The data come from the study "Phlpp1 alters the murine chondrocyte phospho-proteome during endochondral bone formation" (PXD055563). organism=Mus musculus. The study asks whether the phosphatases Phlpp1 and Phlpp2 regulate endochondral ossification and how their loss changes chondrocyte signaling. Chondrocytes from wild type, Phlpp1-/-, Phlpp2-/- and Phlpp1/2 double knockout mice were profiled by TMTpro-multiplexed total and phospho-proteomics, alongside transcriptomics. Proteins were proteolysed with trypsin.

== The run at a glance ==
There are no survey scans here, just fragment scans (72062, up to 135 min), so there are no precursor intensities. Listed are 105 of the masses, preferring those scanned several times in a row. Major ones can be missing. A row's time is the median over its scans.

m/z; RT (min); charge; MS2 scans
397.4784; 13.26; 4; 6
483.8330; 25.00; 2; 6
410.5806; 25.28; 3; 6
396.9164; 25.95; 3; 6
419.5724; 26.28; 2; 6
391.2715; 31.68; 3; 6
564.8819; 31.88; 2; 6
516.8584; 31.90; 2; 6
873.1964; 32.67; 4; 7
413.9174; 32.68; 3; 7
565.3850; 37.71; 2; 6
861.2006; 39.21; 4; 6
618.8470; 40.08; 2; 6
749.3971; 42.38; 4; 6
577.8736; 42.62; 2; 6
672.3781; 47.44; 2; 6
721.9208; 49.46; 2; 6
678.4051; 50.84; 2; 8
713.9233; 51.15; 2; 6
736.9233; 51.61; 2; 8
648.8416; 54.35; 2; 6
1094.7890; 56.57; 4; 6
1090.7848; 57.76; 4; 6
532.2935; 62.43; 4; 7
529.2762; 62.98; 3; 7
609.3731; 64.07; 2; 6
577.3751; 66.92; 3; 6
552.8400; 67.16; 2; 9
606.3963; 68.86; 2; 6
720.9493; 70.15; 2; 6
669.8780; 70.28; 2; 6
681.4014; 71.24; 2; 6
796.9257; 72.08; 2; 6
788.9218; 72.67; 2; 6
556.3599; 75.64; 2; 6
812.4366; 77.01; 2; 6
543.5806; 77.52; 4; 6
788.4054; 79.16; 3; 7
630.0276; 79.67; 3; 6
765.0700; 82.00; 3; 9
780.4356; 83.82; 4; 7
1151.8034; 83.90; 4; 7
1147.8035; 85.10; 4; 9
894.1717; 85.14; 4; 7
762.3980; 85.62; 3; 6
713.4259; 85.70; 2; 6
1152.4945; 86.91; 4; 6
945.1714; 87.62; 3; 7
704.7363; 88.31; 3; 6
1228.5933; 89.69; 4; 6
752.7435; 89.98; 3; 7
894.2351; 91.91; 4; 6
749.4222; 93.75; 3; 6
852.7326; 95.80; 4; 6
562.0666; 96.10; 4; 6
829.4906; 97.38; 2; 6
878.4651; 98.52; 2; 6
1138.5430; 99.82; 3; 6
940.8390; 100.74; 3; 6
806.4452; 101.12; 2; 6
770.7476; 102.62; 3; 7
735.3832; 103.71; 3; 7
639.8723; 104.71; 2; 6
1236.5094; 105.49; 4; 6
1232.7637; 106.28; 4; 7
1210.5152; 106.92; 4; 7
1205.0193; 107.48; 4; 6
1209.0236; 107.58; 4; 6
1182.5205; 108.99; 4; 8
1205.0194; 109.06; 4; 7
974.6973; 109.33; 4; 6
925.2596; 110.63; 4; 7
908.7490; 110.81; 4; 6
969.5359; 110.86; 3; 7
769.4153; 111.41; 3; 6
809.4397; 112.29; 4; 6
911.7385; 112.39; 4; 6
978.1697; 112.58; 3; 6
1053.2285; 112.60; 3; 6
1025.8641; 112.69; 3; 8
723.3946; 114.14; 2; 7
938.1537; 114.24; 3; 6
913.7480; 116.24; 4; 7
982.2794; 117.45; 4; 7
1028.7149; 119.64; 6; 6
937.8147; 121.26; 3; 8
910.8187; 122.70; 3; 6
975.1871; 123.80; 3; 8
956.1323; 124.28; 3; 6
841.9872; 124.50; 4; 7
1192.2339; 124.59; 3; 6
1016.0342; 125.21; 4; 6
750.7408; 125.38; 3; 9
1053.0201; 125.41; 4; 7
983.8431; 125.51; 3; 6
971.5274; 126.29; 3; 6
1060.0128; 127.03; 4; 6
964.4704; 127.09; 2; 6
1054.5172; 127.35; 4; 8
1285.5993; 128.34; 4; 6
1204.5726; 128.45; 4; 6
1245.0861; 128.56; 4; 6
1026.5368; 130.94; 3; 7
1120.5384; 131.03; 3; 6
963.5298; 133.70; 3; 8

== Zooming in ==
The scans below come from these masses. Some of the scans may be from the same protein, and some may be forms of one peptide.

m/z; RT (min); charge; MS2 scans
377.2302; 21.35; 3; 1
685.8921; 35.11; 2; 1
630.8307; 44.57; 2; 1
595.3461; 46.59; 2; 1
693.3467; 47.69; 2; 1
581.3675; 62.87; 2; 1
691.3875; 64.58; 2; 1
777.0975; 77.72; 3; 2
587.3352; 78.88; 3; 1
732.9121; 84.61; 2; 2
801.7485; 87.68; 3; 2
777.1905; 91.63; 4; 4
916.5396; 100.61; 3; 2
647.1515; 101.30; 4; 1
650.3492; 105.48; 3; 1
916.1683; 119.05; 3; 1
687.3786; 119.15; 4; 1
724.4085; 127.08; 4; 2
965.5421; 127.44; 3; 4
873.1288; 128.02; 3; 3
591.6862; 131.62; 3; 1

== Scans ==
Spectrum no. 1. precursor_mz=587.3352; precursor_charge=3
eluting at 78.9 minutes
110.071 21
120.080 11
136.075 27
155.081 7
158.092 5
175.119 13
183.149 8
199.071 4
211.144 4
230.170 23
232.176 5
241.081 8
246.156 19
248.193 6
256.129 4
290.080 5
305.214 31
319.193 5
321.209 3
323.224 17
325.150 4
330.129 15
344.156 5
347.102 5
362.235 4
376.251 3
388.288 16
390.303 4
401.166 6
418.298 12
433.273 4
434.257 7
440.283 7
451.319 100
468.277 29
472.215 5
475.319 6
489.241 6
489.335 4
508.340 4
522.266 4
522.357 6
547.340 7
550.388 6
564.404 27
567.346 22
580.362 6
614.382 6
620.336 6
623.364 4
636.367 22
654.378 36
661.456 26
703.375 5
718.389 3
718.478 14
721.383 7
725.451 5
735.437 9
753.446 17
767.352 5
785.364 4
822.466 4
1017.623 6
Interpreted peaks: 451.32 (y1+) | 654.38 (b3+) | 305.21 (cleaved tag) | 468.28 (b1+) | 136.08 (imm Y) | 564.40 (y2+) | 661.46 (y3+) | 636.37 (b3-H2O+) | 567.35 (b2+) | 753.45 (b4+) | 718.48 (y4+) | 735.44 (b4-H2O+) | 183.15 (internal PL-CO) | 155.08 (internal GP) | 440.28 (a1+) | 725.45 (a4+) | 290.08 (internal C(cam)E) | 347.10 (internal C(cam)EG) | 211.14 (internal PL)
Rank 1: (tmtpro)-YVSVC(cam)EGPLK(tmtpro)
Estimated confidence: secure, 99%
Other candidates: none in contention
Protein: RAB7A-interacting MON1-CCZ1 complex subunit 1 (Rimoc1, Q8BR90)

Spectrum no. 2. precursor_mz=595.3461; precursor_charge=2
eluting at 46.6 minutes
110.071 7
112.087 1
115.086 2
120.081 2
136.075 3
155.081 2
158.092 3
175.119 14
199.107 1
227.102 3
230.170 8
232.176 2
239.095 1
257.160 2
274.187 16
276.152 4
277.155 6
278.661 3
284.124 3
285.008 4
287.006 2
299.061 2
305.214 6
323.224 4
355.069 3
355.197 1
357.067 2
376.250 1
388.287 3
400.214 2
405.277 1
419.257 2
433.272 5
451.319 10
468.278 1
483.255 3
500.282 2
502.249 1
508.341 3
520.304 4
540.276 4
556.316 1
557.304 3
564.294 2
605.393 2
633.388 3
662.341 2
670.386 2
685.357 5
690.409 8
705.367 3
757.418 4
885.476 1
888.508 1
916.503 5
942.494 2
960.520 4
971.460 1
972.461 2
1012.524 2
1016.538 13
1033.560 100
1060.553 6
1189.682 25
Interpreted peaks: 1189.68 (prec+) | 274.19 (y2+) | 175.12 (y1+) | 690.41 (b4+) | 305.21 (cleaved tag) | 916.50 (b6+) | 433.27 (b1+) | 520.30 (b2+) | 757.42 (y7+) | 540.28 (y5-NH3+) | 158.09 (y1-NH3+) | 284.12 (internal GPE) | 633.39 (b3+) | 483.26 (y4-NH3+) | 557.30 (y5+) | 257.16 (y2-NH3+) | 605.39 (a3+) | 670.39 (y6+) | 500.28 (y4+) | 888.51 (a6+) | 355.20 (internal SLGP) | 405.28 (a1+) | 112.09 (imm R-NH3)
Rank 1: (tmtpro)-QSLGPEVR
Estimated confidence: secure, 99%
Other candidates: none in contention
Protein: HEAT repeat-containing protein 5A (Heatr5a, Q5PRF0)

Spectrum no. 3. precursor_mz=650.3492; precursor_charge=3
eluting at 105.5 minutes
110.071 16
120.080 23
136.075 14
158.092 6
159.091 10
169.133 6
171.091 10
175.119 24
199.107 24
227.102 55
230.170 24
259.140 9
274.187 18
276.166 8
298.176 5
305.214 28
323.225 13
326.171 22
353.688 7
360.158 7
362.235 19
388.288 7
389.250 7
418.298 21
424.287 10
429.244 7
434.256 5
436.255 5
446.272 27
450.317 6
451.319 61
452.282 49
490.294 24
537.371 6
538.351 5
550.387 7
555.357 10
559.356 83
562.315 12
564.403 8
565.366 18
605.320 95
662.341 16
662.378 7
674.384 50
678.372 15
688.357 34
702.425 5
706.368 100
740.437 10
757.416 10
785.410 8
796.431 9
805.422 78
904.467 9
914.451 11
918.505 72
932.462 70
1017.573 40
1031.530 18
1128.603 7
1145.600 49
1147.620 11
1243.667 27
Interpreted peaks: 706.37 (b4+) | 605.32 (b3+) | 559.36 (y5+) | 805.42 (y7+) | 918.51 (y8+) | 932.46 (b6+) | 227.10 (internal PE) | 674.38 (y6+) | 1017.57 (y9+) | 688.36 (b4-H2O+) | 305.21 (cleaved tag) | 446.27 (y4+) | 1243.67 (y11+) | 199.11 (internal TP) | 175.12 (y1+) | 490.29 (b2+) | 326.17 (internal PEV) | 362.24 (b1+) | 1031.53 (b7+) | 678.37 (a4+) | 914.45 (b6-H2O+) | 904.47 (a6+) | 259.14 (y2-NH3+) | 785.41 (b5-H2O+) | 276.17 (y2+) | 389.25 (y3+) | 1128.60 (y10-H2O+) | 429.24 (y4-NH3+) | 360.16 (internal LMD) | 158.09 (y1-NH3+)
Rank 1: (tmtpro)-GQDTPEVLMDIGLTR
Estimated confidence: secure, 99%
Other candidates: none in contention
Protein: Tyrosine-protein kinase receptor UFO (Axl, Q00993)

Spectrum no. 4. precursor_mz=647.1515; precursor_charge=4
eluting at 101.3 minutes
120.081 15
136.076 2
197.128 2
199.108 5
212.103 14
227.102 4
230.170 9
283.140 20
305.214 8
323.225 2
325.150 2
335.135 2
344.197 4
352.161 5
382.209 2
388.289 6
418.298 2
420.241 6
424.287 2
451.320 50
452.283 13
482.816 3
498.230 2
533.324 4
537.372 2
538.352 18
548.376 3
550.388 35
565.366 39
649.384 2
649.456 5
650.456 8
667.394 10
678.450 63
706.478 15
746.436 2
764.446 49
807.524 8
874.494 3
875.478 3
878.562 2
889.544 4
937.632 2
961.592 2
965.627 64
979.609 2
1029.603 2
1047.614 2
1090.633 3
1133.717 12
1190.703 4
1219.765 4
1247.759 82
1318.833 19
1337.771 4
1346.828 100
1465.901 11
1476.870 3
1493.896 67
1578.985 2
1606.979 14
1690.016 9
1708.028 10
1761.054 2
Interpreted peaks: 1346.83 (b7+) | 1247.76 (b6+) | 1493.90 (b8+) | 965.63 (b3+) | 451.32 (y1+) | 550.39 (y2+) | 283.14 (internal PAN) | 1318.83 (a7+) | 120.08 (imm F) | 706.48 (y4+) | 1606.98 (b9+) | 1133.72 (b5+) | 1465.90 (a8+) | 1708.03 (b10+) | 1690.02 (b10-H2O+) | 807.52 (y5+) | 305.21 (cleaved tag) | 420.24 (b1+) | 649.46 (y3+) | 1219.77 (a6+) | 533.32 (b2+) | 1476.87 (b8-NH3+) | 979.61 (y7+) | 382.21 (internal PANV) | 961.59 (y7-H2O+) | 878.56 (y6+) | 1578.99 (a9+) | 1761.05 (b11-H2O+) | 937.63 (a3+)
Rank 1: (tmtpro)-DIK(tmtpro)PANVFITATGVVK(tmtpro)
Estimated confidence: secure, 99%
Other candidates: none in contention
Protein: Serine/threonine-protein kinase Nek7 (Nek7, Q9ES74)
Likely interfering peptide: (tmtpro)-FLIPNASQPESK(tmtpro), 3+, precursor 647.04. Ions: 538.35 (y2+) | 565.37 (b2+) | 667.39 (y3+) | 678.45 (b3+) | 764.45 (y4+) | 889.54 (b5+) | 1047.61 (b7+)

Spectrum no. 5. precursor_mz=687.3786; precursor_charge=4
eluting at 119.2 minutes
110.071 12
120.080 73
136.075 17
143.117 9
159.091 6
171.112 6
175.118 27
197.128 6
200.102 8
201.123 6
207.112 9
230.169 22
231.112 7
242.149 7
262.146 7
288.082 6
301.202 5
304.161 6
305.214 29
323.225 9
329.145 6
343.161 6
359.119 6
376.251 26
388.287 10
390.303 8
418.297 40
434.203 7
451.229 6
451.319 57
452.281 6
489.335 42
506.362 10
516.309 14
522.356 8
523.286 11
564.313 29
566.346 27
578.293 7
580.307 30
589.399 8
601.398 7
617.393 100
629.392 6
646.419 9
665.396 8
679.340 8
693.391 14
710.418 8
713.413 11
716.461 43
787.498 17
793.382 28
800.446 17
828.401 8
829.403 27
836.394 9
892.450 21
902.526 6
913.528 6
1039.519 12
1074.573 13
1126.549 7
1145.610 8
Interpreted peaks: 617.39 (b3+) | 120.08 (imm F) | 451.32 (y1+) | 716.46 (b4+) | 489.34 (b2+) | 418.30 (b1+) | 305.21 (cleaved tag) | 566.35 (y2+) | 800.45 (y4+) | 787.50 (b5+) | 1074.57 (b8+) | 713.41 (y3+) | 143.12 (internal VA-CO) | 1145.61 (b9+) | 200.10 (internal AQ) | 390.30 (a1+) | 589.40 (a3+) | 242.15 (internal QL) | 201.12 (internal LS) | 913.53 (y5+) | 359.12 (internal ADDG) | 288.08 (internal DDG) | 902.53 (b6+) | 171.11 (internal VA)
Rank 1: (tmtpro)-LAQVADDGAFTAGLAQLSFDK(tmtpro)
Estimated confidence: secure, 99%
Other candidates: none in contention
Protein: HEAT repeat-containing protein 5A (Heatr5a, Q5PRF0)

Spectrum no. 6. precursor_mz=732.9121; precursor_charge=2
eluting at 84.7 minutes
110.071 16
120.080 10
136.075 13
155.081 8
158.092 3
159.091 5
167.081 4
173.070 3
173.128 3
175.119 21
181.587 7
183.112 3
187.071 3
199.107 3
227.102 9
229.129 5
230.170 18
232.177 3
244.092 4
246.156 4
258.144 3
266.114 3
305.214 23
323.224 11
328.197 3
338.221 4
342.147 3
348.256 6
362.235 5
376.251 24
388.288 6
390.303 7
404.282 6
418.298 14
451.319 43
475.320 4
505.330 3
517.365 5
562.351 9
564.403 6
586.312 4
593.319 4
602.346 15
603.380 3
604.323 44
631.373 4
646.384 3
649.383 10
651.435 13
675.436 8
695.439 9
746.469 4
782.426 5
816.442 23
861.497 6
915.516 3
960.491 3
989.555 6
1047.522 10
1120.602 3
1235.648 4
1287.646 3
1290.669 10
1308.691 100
Interpreted peaks: 604.32 (y5+) | 305.21 (cleaved tag) | 175.12 (y1+) | 418.30 (b1+) | 1047.52 (y10+) | 562.35 (b3+) | 675.44 (b4+) | 390.30 (a1+) | 989.56 (b7+) | 861.50 (b6+) | 229.13 (y2-NH3+) | 246.16 (y2+) | 746.47 (b5+) | 505.33 (b2+) | 258.14 (internal SGL) | 158.09 (y1-NH3+) | 960.49 (y9+) | 1120.60 (b8+) | 328.20 (y3-NH3+)
Rank 1: (tmtpro)-LSGLADQMVAR
Estimated confidence: secure, 99%
Other candidates: none in contention
Protein: CD2 antigen cytoplasmic tail-binding protein 2 (Cd2bp2, Q9CWK3)

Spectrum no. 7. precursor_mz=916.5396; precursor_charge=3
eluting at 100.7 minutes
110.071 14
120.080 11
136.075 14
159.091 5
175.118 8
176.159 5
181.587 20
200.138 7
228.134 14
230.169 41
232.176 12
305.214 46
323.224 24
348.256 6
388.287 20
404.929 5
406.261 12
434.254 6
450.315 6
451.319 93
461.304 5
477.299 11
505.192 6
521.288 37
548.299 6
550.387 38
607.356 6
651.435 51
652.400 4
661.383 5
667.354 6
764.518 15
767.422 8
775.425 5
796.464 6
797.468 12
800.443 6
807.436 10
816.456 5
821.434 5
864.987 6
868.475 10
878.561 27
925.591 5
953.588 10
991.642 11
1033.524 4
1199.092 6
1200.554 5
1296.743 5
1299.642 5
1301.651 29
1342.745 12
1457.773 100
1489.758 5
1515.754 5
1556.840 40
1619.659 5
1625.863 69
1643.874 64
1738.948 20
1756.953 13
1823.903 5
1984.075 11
Interpreted peaks: 1457.77 (b7+) | 451.32 (y1+) | 1625.86 (b9-H2O+) | 1643.87 (b9+) | 651.44 (y3+) | 305.21 (cleaved tag) | 1556.84 (b8+) | 550.39 (y2+) | 521.29 (b2+) | 878.56 (y5+) | 1738.95 (b10-H2O+) | 764.52 (y4+) | 228.13 (internal IN) | 136.08 (imm Y) | 1756.95 (b10+) | 1342.75 (b6+) | 406.26 (b1+) | 991.64 (y6+) | 477.30 (b3++) | 1984.08 (b12+) | 953.59 (b3+) | 200.14 (internal IN-CO) | 607.36 (b5++) | 505.19 (internal PYED) | 925.59 (a3+)
Rank 1: (tmtpro)-TDK(tmtpro)PYEDVSIINITVK(tmtpro)
Estimated confidence: secure, 99%
Other candidates: none in contention
Protein: Peptidylprolyl isomerase domain and WD repeat-containing protein 1 (Ppwd1, Q8CEC6)

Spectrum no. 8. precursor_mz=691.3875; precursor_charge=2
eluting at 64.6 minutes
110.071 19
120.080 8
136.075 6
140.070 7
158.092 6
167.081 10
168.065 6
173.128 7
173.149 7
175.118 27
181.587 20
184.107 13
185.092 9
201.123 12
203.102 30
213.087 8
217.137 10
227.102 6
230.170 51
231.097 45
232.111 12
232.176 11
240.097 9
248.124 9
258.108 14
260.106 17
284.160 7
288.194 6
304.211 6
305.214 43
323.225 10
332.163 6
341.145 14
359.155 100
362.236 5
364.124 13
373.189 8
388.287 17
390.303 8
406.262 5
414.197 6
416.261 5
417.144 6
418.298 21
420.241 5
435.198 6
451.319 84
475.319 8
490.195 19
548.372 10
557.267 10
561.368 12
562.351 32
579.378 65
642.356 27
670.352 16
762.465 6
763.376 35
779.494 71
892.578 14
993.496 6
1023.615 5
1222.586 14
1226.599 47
Interpreted peaks: 359.16 (b3+) | 451.32 (y1+) | 779.49 (y4+) | 579.38 (y2+) | 231.10 (b2+) | 305.21 (cleaved tag) | 562.35 (y2-NH3+) | 203.10 (a2+) | 490.20 (b4+) | 260.11 (internal QM) | 341.15 (b3-H2O+) | 258.11 (internal EQ) | 892.58 (y5+) | 232.11 (internal QM-CO) | 201.12 (internal IS) | 561.37 (y2-H2O+) | 240.10 (internal EQ-H2O) | 213.09 (b2-H2O+) | 373.19 (internal QMI) | 173.13 (internal IS-CO) | 332.16 (internal MIS) | 762.47 (y4-NH3+) | 1023.62 (y6+)
Rank 1: TEQMISIQK(tmtpro)
Estimated confidence: secure, 99%
Other candidates: none in contention
Protein: Ephexin-1 (Ngef, Q8CHT1)

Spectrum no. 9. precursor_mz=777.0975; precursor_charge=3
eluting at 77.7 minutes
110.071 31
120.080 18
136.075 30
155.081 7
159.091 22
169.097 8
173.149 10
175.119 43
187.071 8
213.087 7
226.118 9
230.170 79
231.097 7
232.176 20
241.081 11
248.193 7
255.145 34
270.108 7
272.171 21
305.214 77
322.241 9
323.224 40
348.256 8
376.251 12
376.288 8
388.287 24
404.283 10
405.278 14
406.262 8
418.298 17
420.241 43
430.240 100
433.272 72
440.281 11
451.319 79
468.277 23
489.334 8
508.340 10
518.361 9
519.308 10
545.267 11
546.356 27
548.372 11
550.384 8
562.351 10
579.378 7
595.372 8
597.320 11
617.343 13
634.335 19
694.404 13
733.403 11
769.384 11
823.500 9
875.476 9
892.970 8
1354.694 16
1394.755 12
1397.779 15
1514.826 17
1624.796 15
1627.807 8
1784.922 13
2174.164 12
Interpreted peaks: 430.24 (y4+) | 305.21 (cleaved tag) | 433.27 (b1+) | 175.12 (y1+) | 255.15 (y2-NH3+) | 136.08 (imm Y) | 546.36 (b2+) | 272.17 (y2+) | 120.08 (imm F) | 1514.83 (y10+) | 405.28 (a1+) | 545.27 (y5+) | 518.36 (a2+) | 823.50 (internal K(tmtpro)YQV) | 270.11 (internal PGD)
Rank 1: (tmtpro)-QIPGDK(tmtpro)YQVFDSAPR
Estimated confidence: secure, 99%
Other candidates: none in contention
Protein: Ephexin-1 (Ngef, Q8CHT1)

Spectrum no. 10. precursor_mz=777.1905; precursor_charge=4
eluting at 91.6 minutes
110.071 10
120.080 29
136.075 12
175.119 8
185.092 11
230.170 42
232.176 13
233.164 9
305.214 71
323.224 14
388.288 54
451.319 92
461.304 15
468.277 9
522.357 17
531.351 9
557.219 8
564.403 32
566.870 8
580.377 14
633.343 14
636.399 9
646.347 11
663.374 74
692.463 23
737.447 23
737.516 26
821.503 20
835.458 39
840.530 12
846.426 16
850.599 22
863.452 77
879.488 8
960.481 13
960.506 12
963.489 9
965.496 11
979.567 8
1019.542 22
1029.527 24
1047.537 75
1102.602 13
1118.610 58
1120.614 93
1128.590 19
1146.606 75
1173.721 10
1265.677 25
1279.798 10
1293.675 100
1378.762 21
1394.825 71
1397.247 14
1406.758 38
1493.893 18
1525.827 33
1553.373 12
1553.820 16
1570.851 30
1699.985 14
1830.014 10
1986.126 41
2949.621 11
Interpreted peaks: no ion series assigned
Rank 1: none found

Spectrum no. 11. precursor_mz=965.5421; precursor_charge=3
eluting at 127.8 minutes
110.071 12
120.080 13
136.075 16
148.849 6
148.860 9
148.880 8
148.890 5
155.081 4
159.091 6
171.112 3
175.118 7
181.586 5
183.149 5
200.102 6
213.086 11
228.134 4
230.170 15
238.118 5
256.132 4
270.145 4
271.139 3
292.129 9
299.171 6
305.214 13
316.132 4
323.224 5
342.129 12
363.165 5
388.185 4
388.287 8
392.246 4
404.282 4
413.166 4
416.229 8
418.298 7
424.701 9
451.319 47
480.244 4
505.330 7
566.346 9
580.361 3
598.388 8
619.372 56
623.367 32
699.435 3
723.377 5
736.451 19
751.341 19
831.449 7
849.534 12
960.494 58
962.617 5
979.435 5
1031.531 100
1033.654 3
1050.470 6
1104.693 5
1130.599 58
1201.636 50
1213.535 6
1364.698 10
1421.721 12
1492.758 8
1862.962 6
Interpreted peaks: 1031.53 (b7+) | 1130.60 (b8+) | 960.49 (b6+) | 619.37 (b3+) | 1201.64 (b9+) | 451.32 (y1+) | 623.37 (y3+) | 736.45 (y4+) | 136.08 (imm Y) | 305.21 (cleaved tag) | 849.53 (y5+) | 342.13 (internal PDE) | 1421.72 (b11+) | 213.09 (internal PD) | 1364.70 (b10+) | 292.13 (internal AYG) | 566.35 (y2+) | 1492.76 (b12+) | 831.45 (b5+) | 505.33 (b2+) | 299.17 (internal AVQ) | 200.10 (internal QA) | 962.62 (y6+) | 1104.69 (y8+) | 363.17 (internal AYGA) | 228.13 (internal IN) | 413.17 (internal PDEA) | 392.25 (b1+) | 1033.65 (y7+) | 171.11 (internal AV) | 271.14 (internal QAA)
Rank 1: (tmtpro)-SINPDEAVAYGAAVQAAILIGDK(tmtpro)
Estimated confidence: secure, 99%
Other candidates: none in contention
Protein: Heat shock-related 70 kDa protein 2 (Hspa2, P17156)

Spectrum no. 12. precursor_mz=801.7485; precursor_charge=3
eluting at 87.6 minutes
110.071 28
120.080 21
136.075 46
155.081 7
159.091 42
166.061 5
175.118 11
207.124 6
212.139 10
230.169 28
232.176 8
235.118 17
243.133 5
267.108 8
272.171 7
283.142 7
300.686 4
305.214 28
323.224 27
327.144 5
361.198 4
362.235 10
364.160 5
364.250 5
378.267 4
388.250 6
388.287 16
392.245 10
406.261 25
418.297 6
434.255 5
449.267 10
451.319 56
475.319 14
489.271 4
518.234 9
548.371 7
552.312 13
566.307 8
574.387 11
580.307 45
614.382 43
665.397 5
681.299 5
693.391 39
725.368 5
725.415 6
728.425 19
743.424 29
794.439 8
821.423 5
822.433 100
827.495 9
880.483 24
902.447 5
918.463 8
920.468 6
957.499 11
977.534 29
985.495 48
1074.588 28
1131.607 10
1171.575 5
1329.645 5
Interpreted peaks: 822.43 (b5+) | 451.32 (y1+) | 985.50 (b6+) | 136.08 (imm Y) | 580.31 (b3+) | 614.38 (y2+) | 159.09 (imm W) | 693.39 (b4+) | 743.42 (y3+) | 977.53 (y5+) | 305.21 (cleaved tag) | 110.07 (imm H) | 1074.59 (y6+) | 880.48 (y4+) | 235.12 (internal PH) | 552.31 (a3+) | 957.50 (a6+) | 1131.61 (y7+) | 449.27 (b2+) | 392.25 (b1+) | 794.44 (a5+) | 566.31 (y7++) | 267.11 (internal HE) | 155.08 (internal GP) | 207.12 (internal PH-CO) | 725.42 (y3-H2O+) | 364.16 (internal PHE) | 243.13 (internal IE) | 1171.58 (b7+) | 364.25 (a1+) | 665.40 (a4+) | 1329.65 (b9+) | 489.27 (y5++)
Rank 1: (tmtpro)-SGMIEYWTGPPHEYK(tmtpro)
Estimated confidence: secure, 99%
Other candidates: none in contention
Protein: Peptidylprolyl isomerase domain and WD repeat-containing protein 1 (Ppwd1, Q8CEC6)

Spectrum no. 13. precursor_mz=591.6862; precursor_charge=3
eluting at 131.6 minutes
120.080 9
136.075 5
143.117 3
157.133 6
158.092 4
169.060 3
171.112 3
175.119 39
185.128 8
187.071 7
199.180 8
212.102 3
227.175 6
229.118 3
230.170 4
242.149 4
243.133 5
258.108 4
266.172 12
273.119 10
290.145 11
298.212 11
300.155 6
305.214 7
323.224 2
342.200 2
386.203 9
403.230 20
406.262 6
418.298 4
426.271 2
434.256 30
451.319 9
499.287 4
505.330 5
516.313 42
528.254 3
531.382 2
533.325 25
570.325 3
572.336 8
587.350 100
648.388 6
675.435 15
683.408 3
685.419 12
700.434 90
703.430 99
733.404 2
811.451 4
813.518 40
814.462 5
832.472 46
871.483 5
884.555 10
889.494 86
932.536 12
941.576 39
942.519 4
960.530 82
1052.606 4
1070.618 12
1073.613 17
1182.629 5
Interpreted peaks: 587.35 (y5+) | 703.43 (b4+) | 700.43 (y6+) | 889.49 (b6+) | 960.53 (b7+) | 832.47 (b5+) | 516.31 (y4+) | 813.52 (y7+) | 941.58 (y9+) | 175.12 (y1+) | 434.26 (b1+) | 533.33 (b2+) | 403.23 (y3+) | 1073.61 (b8+) | 675.44 (a4+) | 685.42 (b4-H2O+) | 1070.62 (y10+) | 932.54 (a7+) | 290.15 (y2+) | 298.21 (internal ALL) | 884.56 (y8+) | 273.12 (y2-NH3+) | 386.20 (y3-NH3+) | 185.13 (internal AL) | 572.34 (b3-H2O+) | 199.18 (internal LL-CO) | 187.07 (internal EG) | 305.21 (cleaved tag) | 300.16 (internal GLE) | 227.18 (internal LL) | 157.13 (internal AL-CO) | 406.26 (a1+) | 871.48 (b6-H2O+) | 814.46 (b5-H2O+) | 243.13 (internal LE) | 505.33 (a2+) | 242.15 (internal GAL) | 942.52 (b7-H2O+) | 499.29 (y4-NH3+) | 158.09 (y1-NH3+) | 258.11 (internal EGA) | 1052.61 (y10-H2O+) | 169.06 (internal EG-H2O) | 143.12 (internal GL-CO) | 171.11 (internal GL) | 570.33 (y5-NH3+) | 229.12 (internal LD) | 683.41 (y6-NH3+) | 342.20 (internal LLD)
Rank 1: (tmtpro)-EVGLEGALLALLDR
Estimated confidence: secure, 99%
Other candidates: none in contention
Protein: HEAT repeat-containing protein 5A (Heatr5a, Q5PRF0)

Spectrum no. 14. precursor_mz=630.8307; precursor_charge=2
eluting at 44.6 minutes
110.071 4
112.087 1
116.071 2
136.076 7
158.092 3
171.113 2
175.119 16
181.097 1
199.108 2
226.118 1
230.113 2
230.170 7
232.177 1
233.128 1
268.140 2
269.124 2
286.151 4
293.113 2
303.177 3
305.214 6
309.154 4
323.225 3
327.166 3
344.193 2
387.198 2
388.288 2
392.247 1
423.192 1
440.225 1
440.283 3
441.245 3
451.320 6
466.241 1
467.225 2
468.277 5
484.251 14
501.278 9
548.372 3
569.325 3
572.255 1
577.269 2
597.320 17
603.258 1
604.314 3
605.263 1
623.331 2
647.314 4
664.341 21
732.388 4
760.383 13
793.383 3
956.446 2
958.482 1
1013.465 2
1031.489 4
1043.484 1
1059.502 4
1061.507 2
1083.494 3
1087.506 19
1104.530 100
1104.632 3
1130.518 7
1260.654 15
Interpreted peaks: 664.34 (y5+) | 597.32 (b2+) | 175.12 (y1+) | 1260.65 (prec+) | 484.25 (y4-NH3+) | 760.38 (b3+) | 501.28 (y4+) | 136.08 (imm Y) | 305.21 (cleaved tag) | 468.28 (b1+) | 286.15 (y2-NH3+) | 732.39 (a3+) | 647.31 (y5-NH3+) | 309.15 (internal PTQ-H2O) | 440.28 (a1+) | 793.38 (y6+) | 327.17 (internal PTQ) | 303.18 (y2+) | 569.33 (a2+) | 158.09 (y1-NH3+) | 387.20 (y3-NH3+) | 958.48 (b5+) | 112.09 (imm R-NH3)
Rank 1: (tmtpro)-YEYPTQR
Estimated confidence: secure, 99%
Other candidates: none in contention
Protein: Dynein axonemal assembly factor 10 (Dnaaf10, Q8BGF3)

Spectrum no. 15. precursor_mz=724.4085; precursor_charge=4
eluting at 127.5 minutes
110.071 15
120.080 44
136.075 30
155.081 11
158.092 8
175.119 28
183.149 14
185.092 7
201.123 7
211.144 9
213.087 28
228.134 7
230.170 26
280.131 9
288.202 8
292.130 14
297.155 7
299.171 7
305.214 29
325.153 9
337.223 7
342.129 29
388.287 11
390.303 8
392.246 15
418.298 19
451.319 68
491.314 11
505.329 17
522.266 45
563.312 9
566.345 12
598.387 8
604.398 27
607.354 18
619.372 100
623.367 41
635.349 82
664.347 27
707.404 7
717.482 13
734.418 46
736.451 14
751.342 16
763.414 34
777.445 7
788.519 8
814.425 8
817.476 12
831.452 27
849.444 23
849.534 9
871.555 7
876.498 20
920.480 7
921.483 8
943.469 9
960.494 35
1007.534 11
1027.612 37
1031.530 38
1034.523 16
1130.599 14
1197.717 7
Same neutral mass as scan 11, at another charge and at about the same time. The peaks in common include scan 11's b6+, b7+, b8+, y1+, y2+, y3+, y4+ and y5+.
Interpreted peaks: 619.37 (b3+) | 451.32 (y1+) | 623.37 (y3+) | 1031.53 (b7+) | 960.49 (b6+) | 136.08 (imm Y) | 305.21 (cleaved tag) | 342.13 (internal PDE) | 831.45 (b5+) | 505.33 (b2+) | 392.25 (b1+) | 292.13 (internal AYG) | 1130.60 (b8+) | 736.45 (y4+) | 566.35 (y2+) | 943.47 (b6-NH3+) | 849.53 (y5+) | 814.43 (b5-NH3+) | 299.17 (internal AVQ)
Rank 1: (tmtpro)-SINPDEAVAYGAAVQAAILIGDK(tmtpro)
Estimated confidence: secure, 99%
Other candidates: none in contention
Protein: Heat shock-related 70 kDa protein 2 (Hspa2, P17156)
Likely interfering peptide: (tmtpro)-TEEVLVGLPLSSIIEIR, 3+, precursor 724.77. Ions: 175.12 (y1+) | 288.20 (y2+) | 664.35 (b3+) | 763.41 (b4+) | 817.48 (y7+) | 876.50 (b5+) | 1027.61 (y9+) | 1197.72 (y11+)

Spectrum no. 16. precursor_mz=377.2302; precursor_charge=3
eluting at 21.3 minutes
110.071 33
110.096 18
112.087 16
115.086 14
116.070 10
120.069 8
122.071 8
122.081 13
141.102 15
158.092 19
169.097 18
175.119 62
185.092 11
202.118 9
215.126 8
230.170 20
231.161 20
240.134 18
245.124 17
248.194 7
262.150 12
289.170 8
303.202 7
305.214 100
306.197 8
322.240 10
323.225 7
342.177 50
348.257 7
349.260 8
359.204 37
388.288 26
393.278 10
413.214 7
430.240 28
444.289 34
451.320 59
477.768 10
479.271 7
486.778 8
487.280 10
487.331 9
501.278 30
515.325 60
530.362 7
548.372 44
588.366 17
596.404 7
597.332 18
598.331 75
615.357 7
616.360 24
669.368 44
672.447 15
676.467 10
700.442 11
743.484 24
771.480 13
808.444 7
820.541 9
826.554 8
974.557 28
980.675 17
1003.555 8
Interpreted peaks: 305.21 (cleaved tag) | 598.33 (y6+) | 175.12 (y1+) | 515.33 (b2-NH3+) | 342.18 (y3-NH3+) | 669.37 (y7+) | 359.20 (y3+) | 501.28 (y5+) | 430.24 (y4+) | 743.48 (a5+) | 231.16 (b1++) | 158.09 (y1-NH3+) | 240.13 (internal APA) | 245.12 (y2-NH3+) | 112.09 (imm R-NH3) | 672.45 (a4+) | 771.48 (b5+) | 262.15 (y2+) | 700.44 (b4+) | 413.21 (y4-NH3+)
Rank 1: (tmtpro)-RAPAAPSR
Estimated confidence: secure, 99%
Other candidates: none in contention
Protein: Dynamin-2 (Dnm2, P39054)

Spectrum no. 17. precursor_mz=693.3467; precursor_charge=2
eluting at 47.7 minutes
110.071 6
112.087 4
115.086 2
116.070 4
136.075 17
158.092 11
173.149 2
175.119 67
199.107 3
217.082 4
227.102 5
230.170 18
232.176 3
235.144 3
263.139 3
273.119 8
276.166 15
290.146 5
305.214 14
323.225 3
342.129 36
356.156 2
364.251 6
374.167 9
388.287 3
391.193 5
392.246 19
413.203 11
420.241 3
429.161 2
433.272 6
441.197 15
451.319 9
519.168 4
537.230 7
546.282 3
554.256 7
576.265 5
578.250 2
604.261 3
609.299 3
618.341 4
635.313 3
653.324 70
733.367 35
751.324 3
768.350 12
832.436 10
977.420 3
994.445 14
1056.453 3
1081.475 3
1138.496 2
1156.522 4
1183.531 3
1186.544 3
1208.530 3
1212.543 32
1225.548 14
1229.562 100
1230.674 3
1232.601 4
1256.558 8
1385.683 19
Interpreted peaks: 653.32 (y5+) | 175.12 (y1+) | 342.13 (internal PED) | 733.37 (b4+) | 1385.68 (prec+) | 392.25 (b1+) | 136.08 (imm Y) | 441.20 (internal PEDV) | 994.45 (y8+) | 305.21 (cleaved tag) | 768.35 (y6+) | 158.09 (y1-NH3+) | 832.44 (b5+) | 374.17 (y3-NH3+) | 273.12 (y2-NH3+) | 554.26 (y4+) | 537.23 (y4-NH3+) | 364.25 (a1+) | 227.10 (internal PE) | 290.15 (y2+) | 391.19 (y3+) | 618.34 (b3+) | 217.08 (internal TD) | 112.09 (imm R-NH3) | 977.42 (y8-NH3+) | 751.32 (y6-NH3+) | 604.26 (internal PEDVY) | 263.14 (internal VY) | 199.11 (internal PE-CO) | 635.31 (y5-H2O+) | 235.14 (internal VY-CO)
Rank 1: (tmtpro)-SPEDVYTDR
Estimated confidence: secure, 99%
Other candidates: none in contention
Protein: HEAT repeat-containing protein 5A (Heatr5a, Q5PRF0)

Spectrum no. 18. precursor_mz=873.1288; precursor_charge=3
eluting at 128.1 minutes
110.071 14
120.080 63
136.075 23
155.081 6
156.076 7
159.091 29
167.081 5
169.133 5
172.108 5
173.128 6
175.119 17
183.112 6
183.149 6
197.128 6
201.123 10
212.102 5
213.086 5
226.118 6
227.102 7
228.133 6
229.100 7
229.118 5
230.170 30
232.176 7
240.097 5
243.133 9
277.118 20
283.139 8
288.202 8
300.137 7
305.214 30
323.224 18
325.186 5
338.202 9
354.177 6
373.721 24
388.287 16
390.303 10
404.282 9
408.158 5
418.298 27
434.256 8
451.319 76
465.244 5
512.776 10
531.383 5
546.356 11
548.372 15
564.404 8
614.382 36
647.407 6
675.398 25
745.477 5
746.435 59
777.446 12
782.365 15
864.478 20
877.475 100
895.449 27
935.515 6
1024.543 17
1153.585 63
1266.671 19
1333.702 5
Interpreted peaks: 877.48 (b5+) | 451.32 (y1+) | 1153.59 (b7+) | 120.08 (imm F) | 746.44 (b4+) | 614.38 (y2+) | 305.21 (cleaved tag) | 418.30 (b1+) | 675.40 (b3+) | 136.08 (imm Y) | 277.12 (internal FE) | 864.48 (y4+) | 1266.67 (b8+) | 1024.54 (b6+) | 777.45 (y3+) | 546.36 (b2+) | 201.12 (internal VT) | 390.30 (a1+) | 243.13 (internal EL) | 173.13 (internal VT-CO) | 935.52 (y5+) | 647.41 (a3+) | 183.11 (internal VT-H2O) | 1333.70 (y9-H2O+) | 408.16 (internal MFE)
Rank 1: (tmtpro)-LQEAMFELVTSEASYYK(tmtpro)
Estimated confidence: secure, 99%
Other candidates: none in contention
Protein: Ephexin-1 (Ngef, Q8CHT1)

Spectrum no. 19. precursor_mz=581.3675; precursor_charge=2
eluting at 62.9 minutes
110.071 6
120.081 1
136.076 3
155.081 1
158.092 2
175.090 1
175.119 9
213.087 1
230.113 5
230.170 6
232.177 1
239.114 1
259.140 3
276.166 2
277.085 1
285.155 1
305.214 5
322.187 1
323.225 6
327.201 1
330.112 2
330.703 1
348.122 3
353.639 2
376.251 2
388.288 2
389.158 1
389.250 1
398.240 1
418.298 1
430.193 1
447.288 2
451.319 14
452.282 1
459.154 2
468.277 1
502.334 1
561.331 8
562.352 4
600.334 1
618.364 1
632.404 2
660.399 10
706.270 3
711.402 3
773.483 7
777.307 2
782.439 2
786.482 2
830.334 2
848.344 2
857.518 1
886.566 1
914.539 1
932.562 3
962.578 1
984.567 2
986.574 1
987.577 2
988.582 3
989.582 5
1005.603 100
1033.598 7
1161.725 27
Interpreted peaks: 1161.73 (prec+) | 660.40 (b4+) | 175.12 (y1+) | 561.33 (b3+) | 773.48 (b5+) | 305.21 (cleaved tag) | 259.14 (y2-NH3+) | 376.25 (b1+) | 786.48 (y7+) | 632.40 (a4+) | 276.17 (y2+) | 158.09 (y1-NH3+) | 447.29 (b2+) | 502.33 (y4+) | 389.25 (y3+) | 886.57 (b6+)
Rank 1: (tmtpro)-AANVLITR
Estimated confidence: secure, 99%
Other candidates: none in contention
Protein: Cyclin-dependent kinase 9 (Cdk9, Q99J95)

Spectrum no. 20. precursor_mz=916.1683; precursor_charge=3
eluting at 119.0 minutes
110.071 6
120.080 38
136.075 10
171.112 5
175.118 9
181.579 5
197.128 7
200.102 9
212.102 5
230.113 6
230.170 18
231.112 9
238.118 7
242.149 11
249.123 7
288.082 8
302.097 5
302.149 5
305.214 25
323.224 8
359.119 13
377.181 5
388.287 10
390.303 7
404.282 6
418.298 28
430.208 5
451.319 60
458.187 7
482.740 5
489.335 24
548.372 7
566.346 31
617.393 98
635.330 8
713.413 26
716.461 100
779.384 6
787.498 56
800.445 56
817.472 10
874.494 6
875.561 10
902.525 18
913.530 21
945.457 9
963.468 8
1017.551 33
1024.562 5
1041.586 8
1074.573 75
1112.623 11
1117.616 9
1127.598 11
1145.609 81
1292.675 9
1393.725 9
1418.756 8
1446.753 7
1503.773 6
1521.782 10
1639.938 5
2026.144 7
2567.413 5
Same neutral mass as scan 5, in a different charge state and at about the same time. Shared peaks include that scan's b6+, b8+, b9+, y1+, y2+, y3+, y4+ and y5+.
Interpreted peaks: 716.46 (b4+) | 617.39 (b3+) | 1145.61 (b9+) | 1074.57 (b8+) | 451.32 (y1+) | 787.50 (b5+) | 800.45 (y4+) | 120.08 (imm F) | 1017.55 (b7+) | 566.35 (y2+) | 418.30 (b1+) | 713.41 (y3+) | 305.21 (cleaved tag) | 489.34 (b2+) | 913.53 (y5+) | 902.53 (b6+) | 359.12 (internal ADDG) | 1112.62 (y7+) | 242.15 (internal QL) | 1127.60 (b9-H2O+) | 1521.78 (b13+) | 1393.73 (b11+) | 200.10 (internal AQ) | 1292.68 (b10+) | 1117.62 (a9+) | 231.11 (internal FT-H2O) | 1041.59 (y6+) | 288.08 (internal DDG) | 1446.75 (b12-H2O+) | 249.12 (internal FT) | 390.30 (a1+) | 230.11 (internal TAG) | 1503.77 (b13-H2O+) | 377.18 (internal GAFT) | 1024.56 (y6-NH3+) | 302.10 (internal ADD) | 171.11 (internal VA) | 212.10 (internal TAG-H2O)
Rank 1: (tmtpro)-LAQVADDGAFTAGLAQLSFDK(tmtpro)
Estimated confidence: secure, 99%
Other candidates: none in contention
Protein: HEAT repeat-containing protein 5A (Heatr5a, Q5PRF0)

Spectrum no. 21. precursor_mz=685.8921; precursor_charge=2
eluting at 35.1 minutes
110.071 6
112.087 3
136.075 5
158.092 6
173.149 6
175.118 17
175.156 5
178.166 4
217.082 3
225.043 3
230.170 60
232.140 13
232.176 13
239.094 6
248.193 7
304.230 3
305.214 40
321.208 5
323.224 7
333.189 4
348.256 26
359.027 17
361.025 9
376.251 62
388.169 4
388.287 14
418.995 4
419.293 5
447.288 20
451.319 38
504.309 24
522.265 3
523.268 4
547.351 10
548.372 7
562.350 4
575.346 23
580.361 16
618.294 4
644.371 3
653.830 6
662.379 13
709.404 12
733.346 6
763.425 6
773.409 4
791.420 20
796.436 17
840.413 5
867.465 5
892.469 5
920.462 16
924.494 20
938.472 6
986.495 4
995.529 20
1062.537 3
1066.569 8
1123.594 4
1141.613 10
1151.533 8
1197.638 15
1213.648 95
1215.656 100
Interpreted peaks: 376.25 (b1+) | 305.21 (cleaved tag) | 451.32 (y1+) | 348.26 (a1+) | 504.31 (b3+) | 575.35 (b4+) | 995.53 (y7+) | 924.49 (y6+) | 791.42 (b6+) | 447.29 (b2+) | 796.44 (y4+) | 920.46 (b7+) | 580.36 (y2+) | 662.38 (b5+) | 709.40 (y3+) | 547.35 (a4+) | 763.43 (a6+) | 419.29 (a2+) | 867.47 (y5+) | 892.47 (a7+) | 562.35 (y2-H2O+) | 773.41 (b6-H2O+) | 644.37 (b5-H2O+)
Rank 1: (tmtpro)-AAGASEEK(tmtpro)
Estimated confidence: secure, 99%
Other candidates: none in contention
Protein: E3 SUMO-protein ligase CBX4 (Cbx4, O55187)

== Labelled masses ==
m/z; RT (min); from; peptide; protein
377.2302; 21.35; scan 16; (tmtpro)-RAPAAPSR; Dnm2
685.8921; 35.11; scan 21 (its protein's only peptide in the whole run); (tmtpro)-AAGASEEK(tmtpro); Cbx4 (rests on one peptide)
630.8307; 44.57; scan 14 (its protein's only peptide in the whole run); (tmtpro)-YEYPTQR; Dnaaf10 (rests on one peptide)
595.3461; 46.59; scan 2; (tmtpro)-QSLGPEVR; Heatr5a
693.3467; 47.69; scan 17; (tmtpro)-SPEDVYTDR; Heatr5a
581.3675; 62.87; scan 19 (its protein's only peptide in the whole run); (tmtpro)-AANVLITR; Cdk9 (rests on one peptide)
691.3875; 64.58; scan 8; TEQMISIQK(tmtpro); Ngef
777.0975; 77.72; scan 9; (tmtpro)-QIPGDK(tmtpro)YQVFDSAPR; Ngef
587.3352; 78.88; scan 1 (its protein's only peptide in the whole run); (tmtpro)-YVSVC(cam)EGPLK(tmtpro); Rimoc1 (rests on one peptide)
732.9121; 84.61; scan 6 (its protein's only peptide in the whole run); (tmtpro)-LSGLADQMVAR; Cd2bp2 (rests on one peptide)
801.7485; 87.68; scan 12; (tmtpro)-SGMIEYWTGPPHEYK(tmtpro); Ppwd1
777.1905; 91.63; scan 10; unlabelled; -
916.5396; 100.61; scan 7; (tmtpro)-TDK(tmtpro)PYEDVSIINITVK(tmtpro); Ppwd1
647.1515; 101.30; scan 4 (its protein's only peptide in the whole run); (tmtpro)-DIK(tmtpro)PANVFITATGVVK(tmtpro); Nek7 (rests on one peptide)
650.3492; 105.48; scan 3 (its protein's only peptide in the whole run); (tmtpro)-GQDTPEVLMDIGLTR; Axl (rests on one peptide)
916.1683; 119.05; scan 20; (tmtpro)-LAQVADDGAFTAGLAQLSFDK(tmtpro); Heatr5a
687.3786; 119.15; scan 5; (tmtpro)-LAQVADDGAFTAGLAQLSFDK(tmtpro); Heatr5a
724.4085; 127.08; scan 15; (tmtpro)-SINPDEAVAYGAAVQAAILIGDK(tmtpro); Hspa2
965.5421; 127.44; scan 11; (tmtpro)-SINPDEAVAYGAAVQAAILIGDK(tmtpro); Hspa2
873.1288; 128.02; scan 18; (tmtpro)-LQEAMFELVTSEASYYK(tmtpro); Ngef
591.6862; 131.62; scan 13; (tmtpro)-EVGLEGALLALLDR; Heatr5a

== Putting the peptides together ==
- Scans 2, 5, 13, 17 and 20: 4 peptides of HEAT repeat-containing protein 5A (Heatr5a, Q5PRF0). These scans cover residues 845-852, 881-901, 1124-1137 and 1544-1552 of its 2038 residues.
- Scans 7 and 12: 2 peptides of Peptidylprolyl isomerase domain and WD repeat-containing protein 1 (Ppwd1, Q8CEC6). These scans cover residues 244-258 and 631-646 of its 646 residues.
- Scans 8, 9 and 18: 3 peptides of Ephexin-1 (Ngef, Q8CHT1). These scans cover residues 274-290, 464-472 and 531-545 of its 710 residues.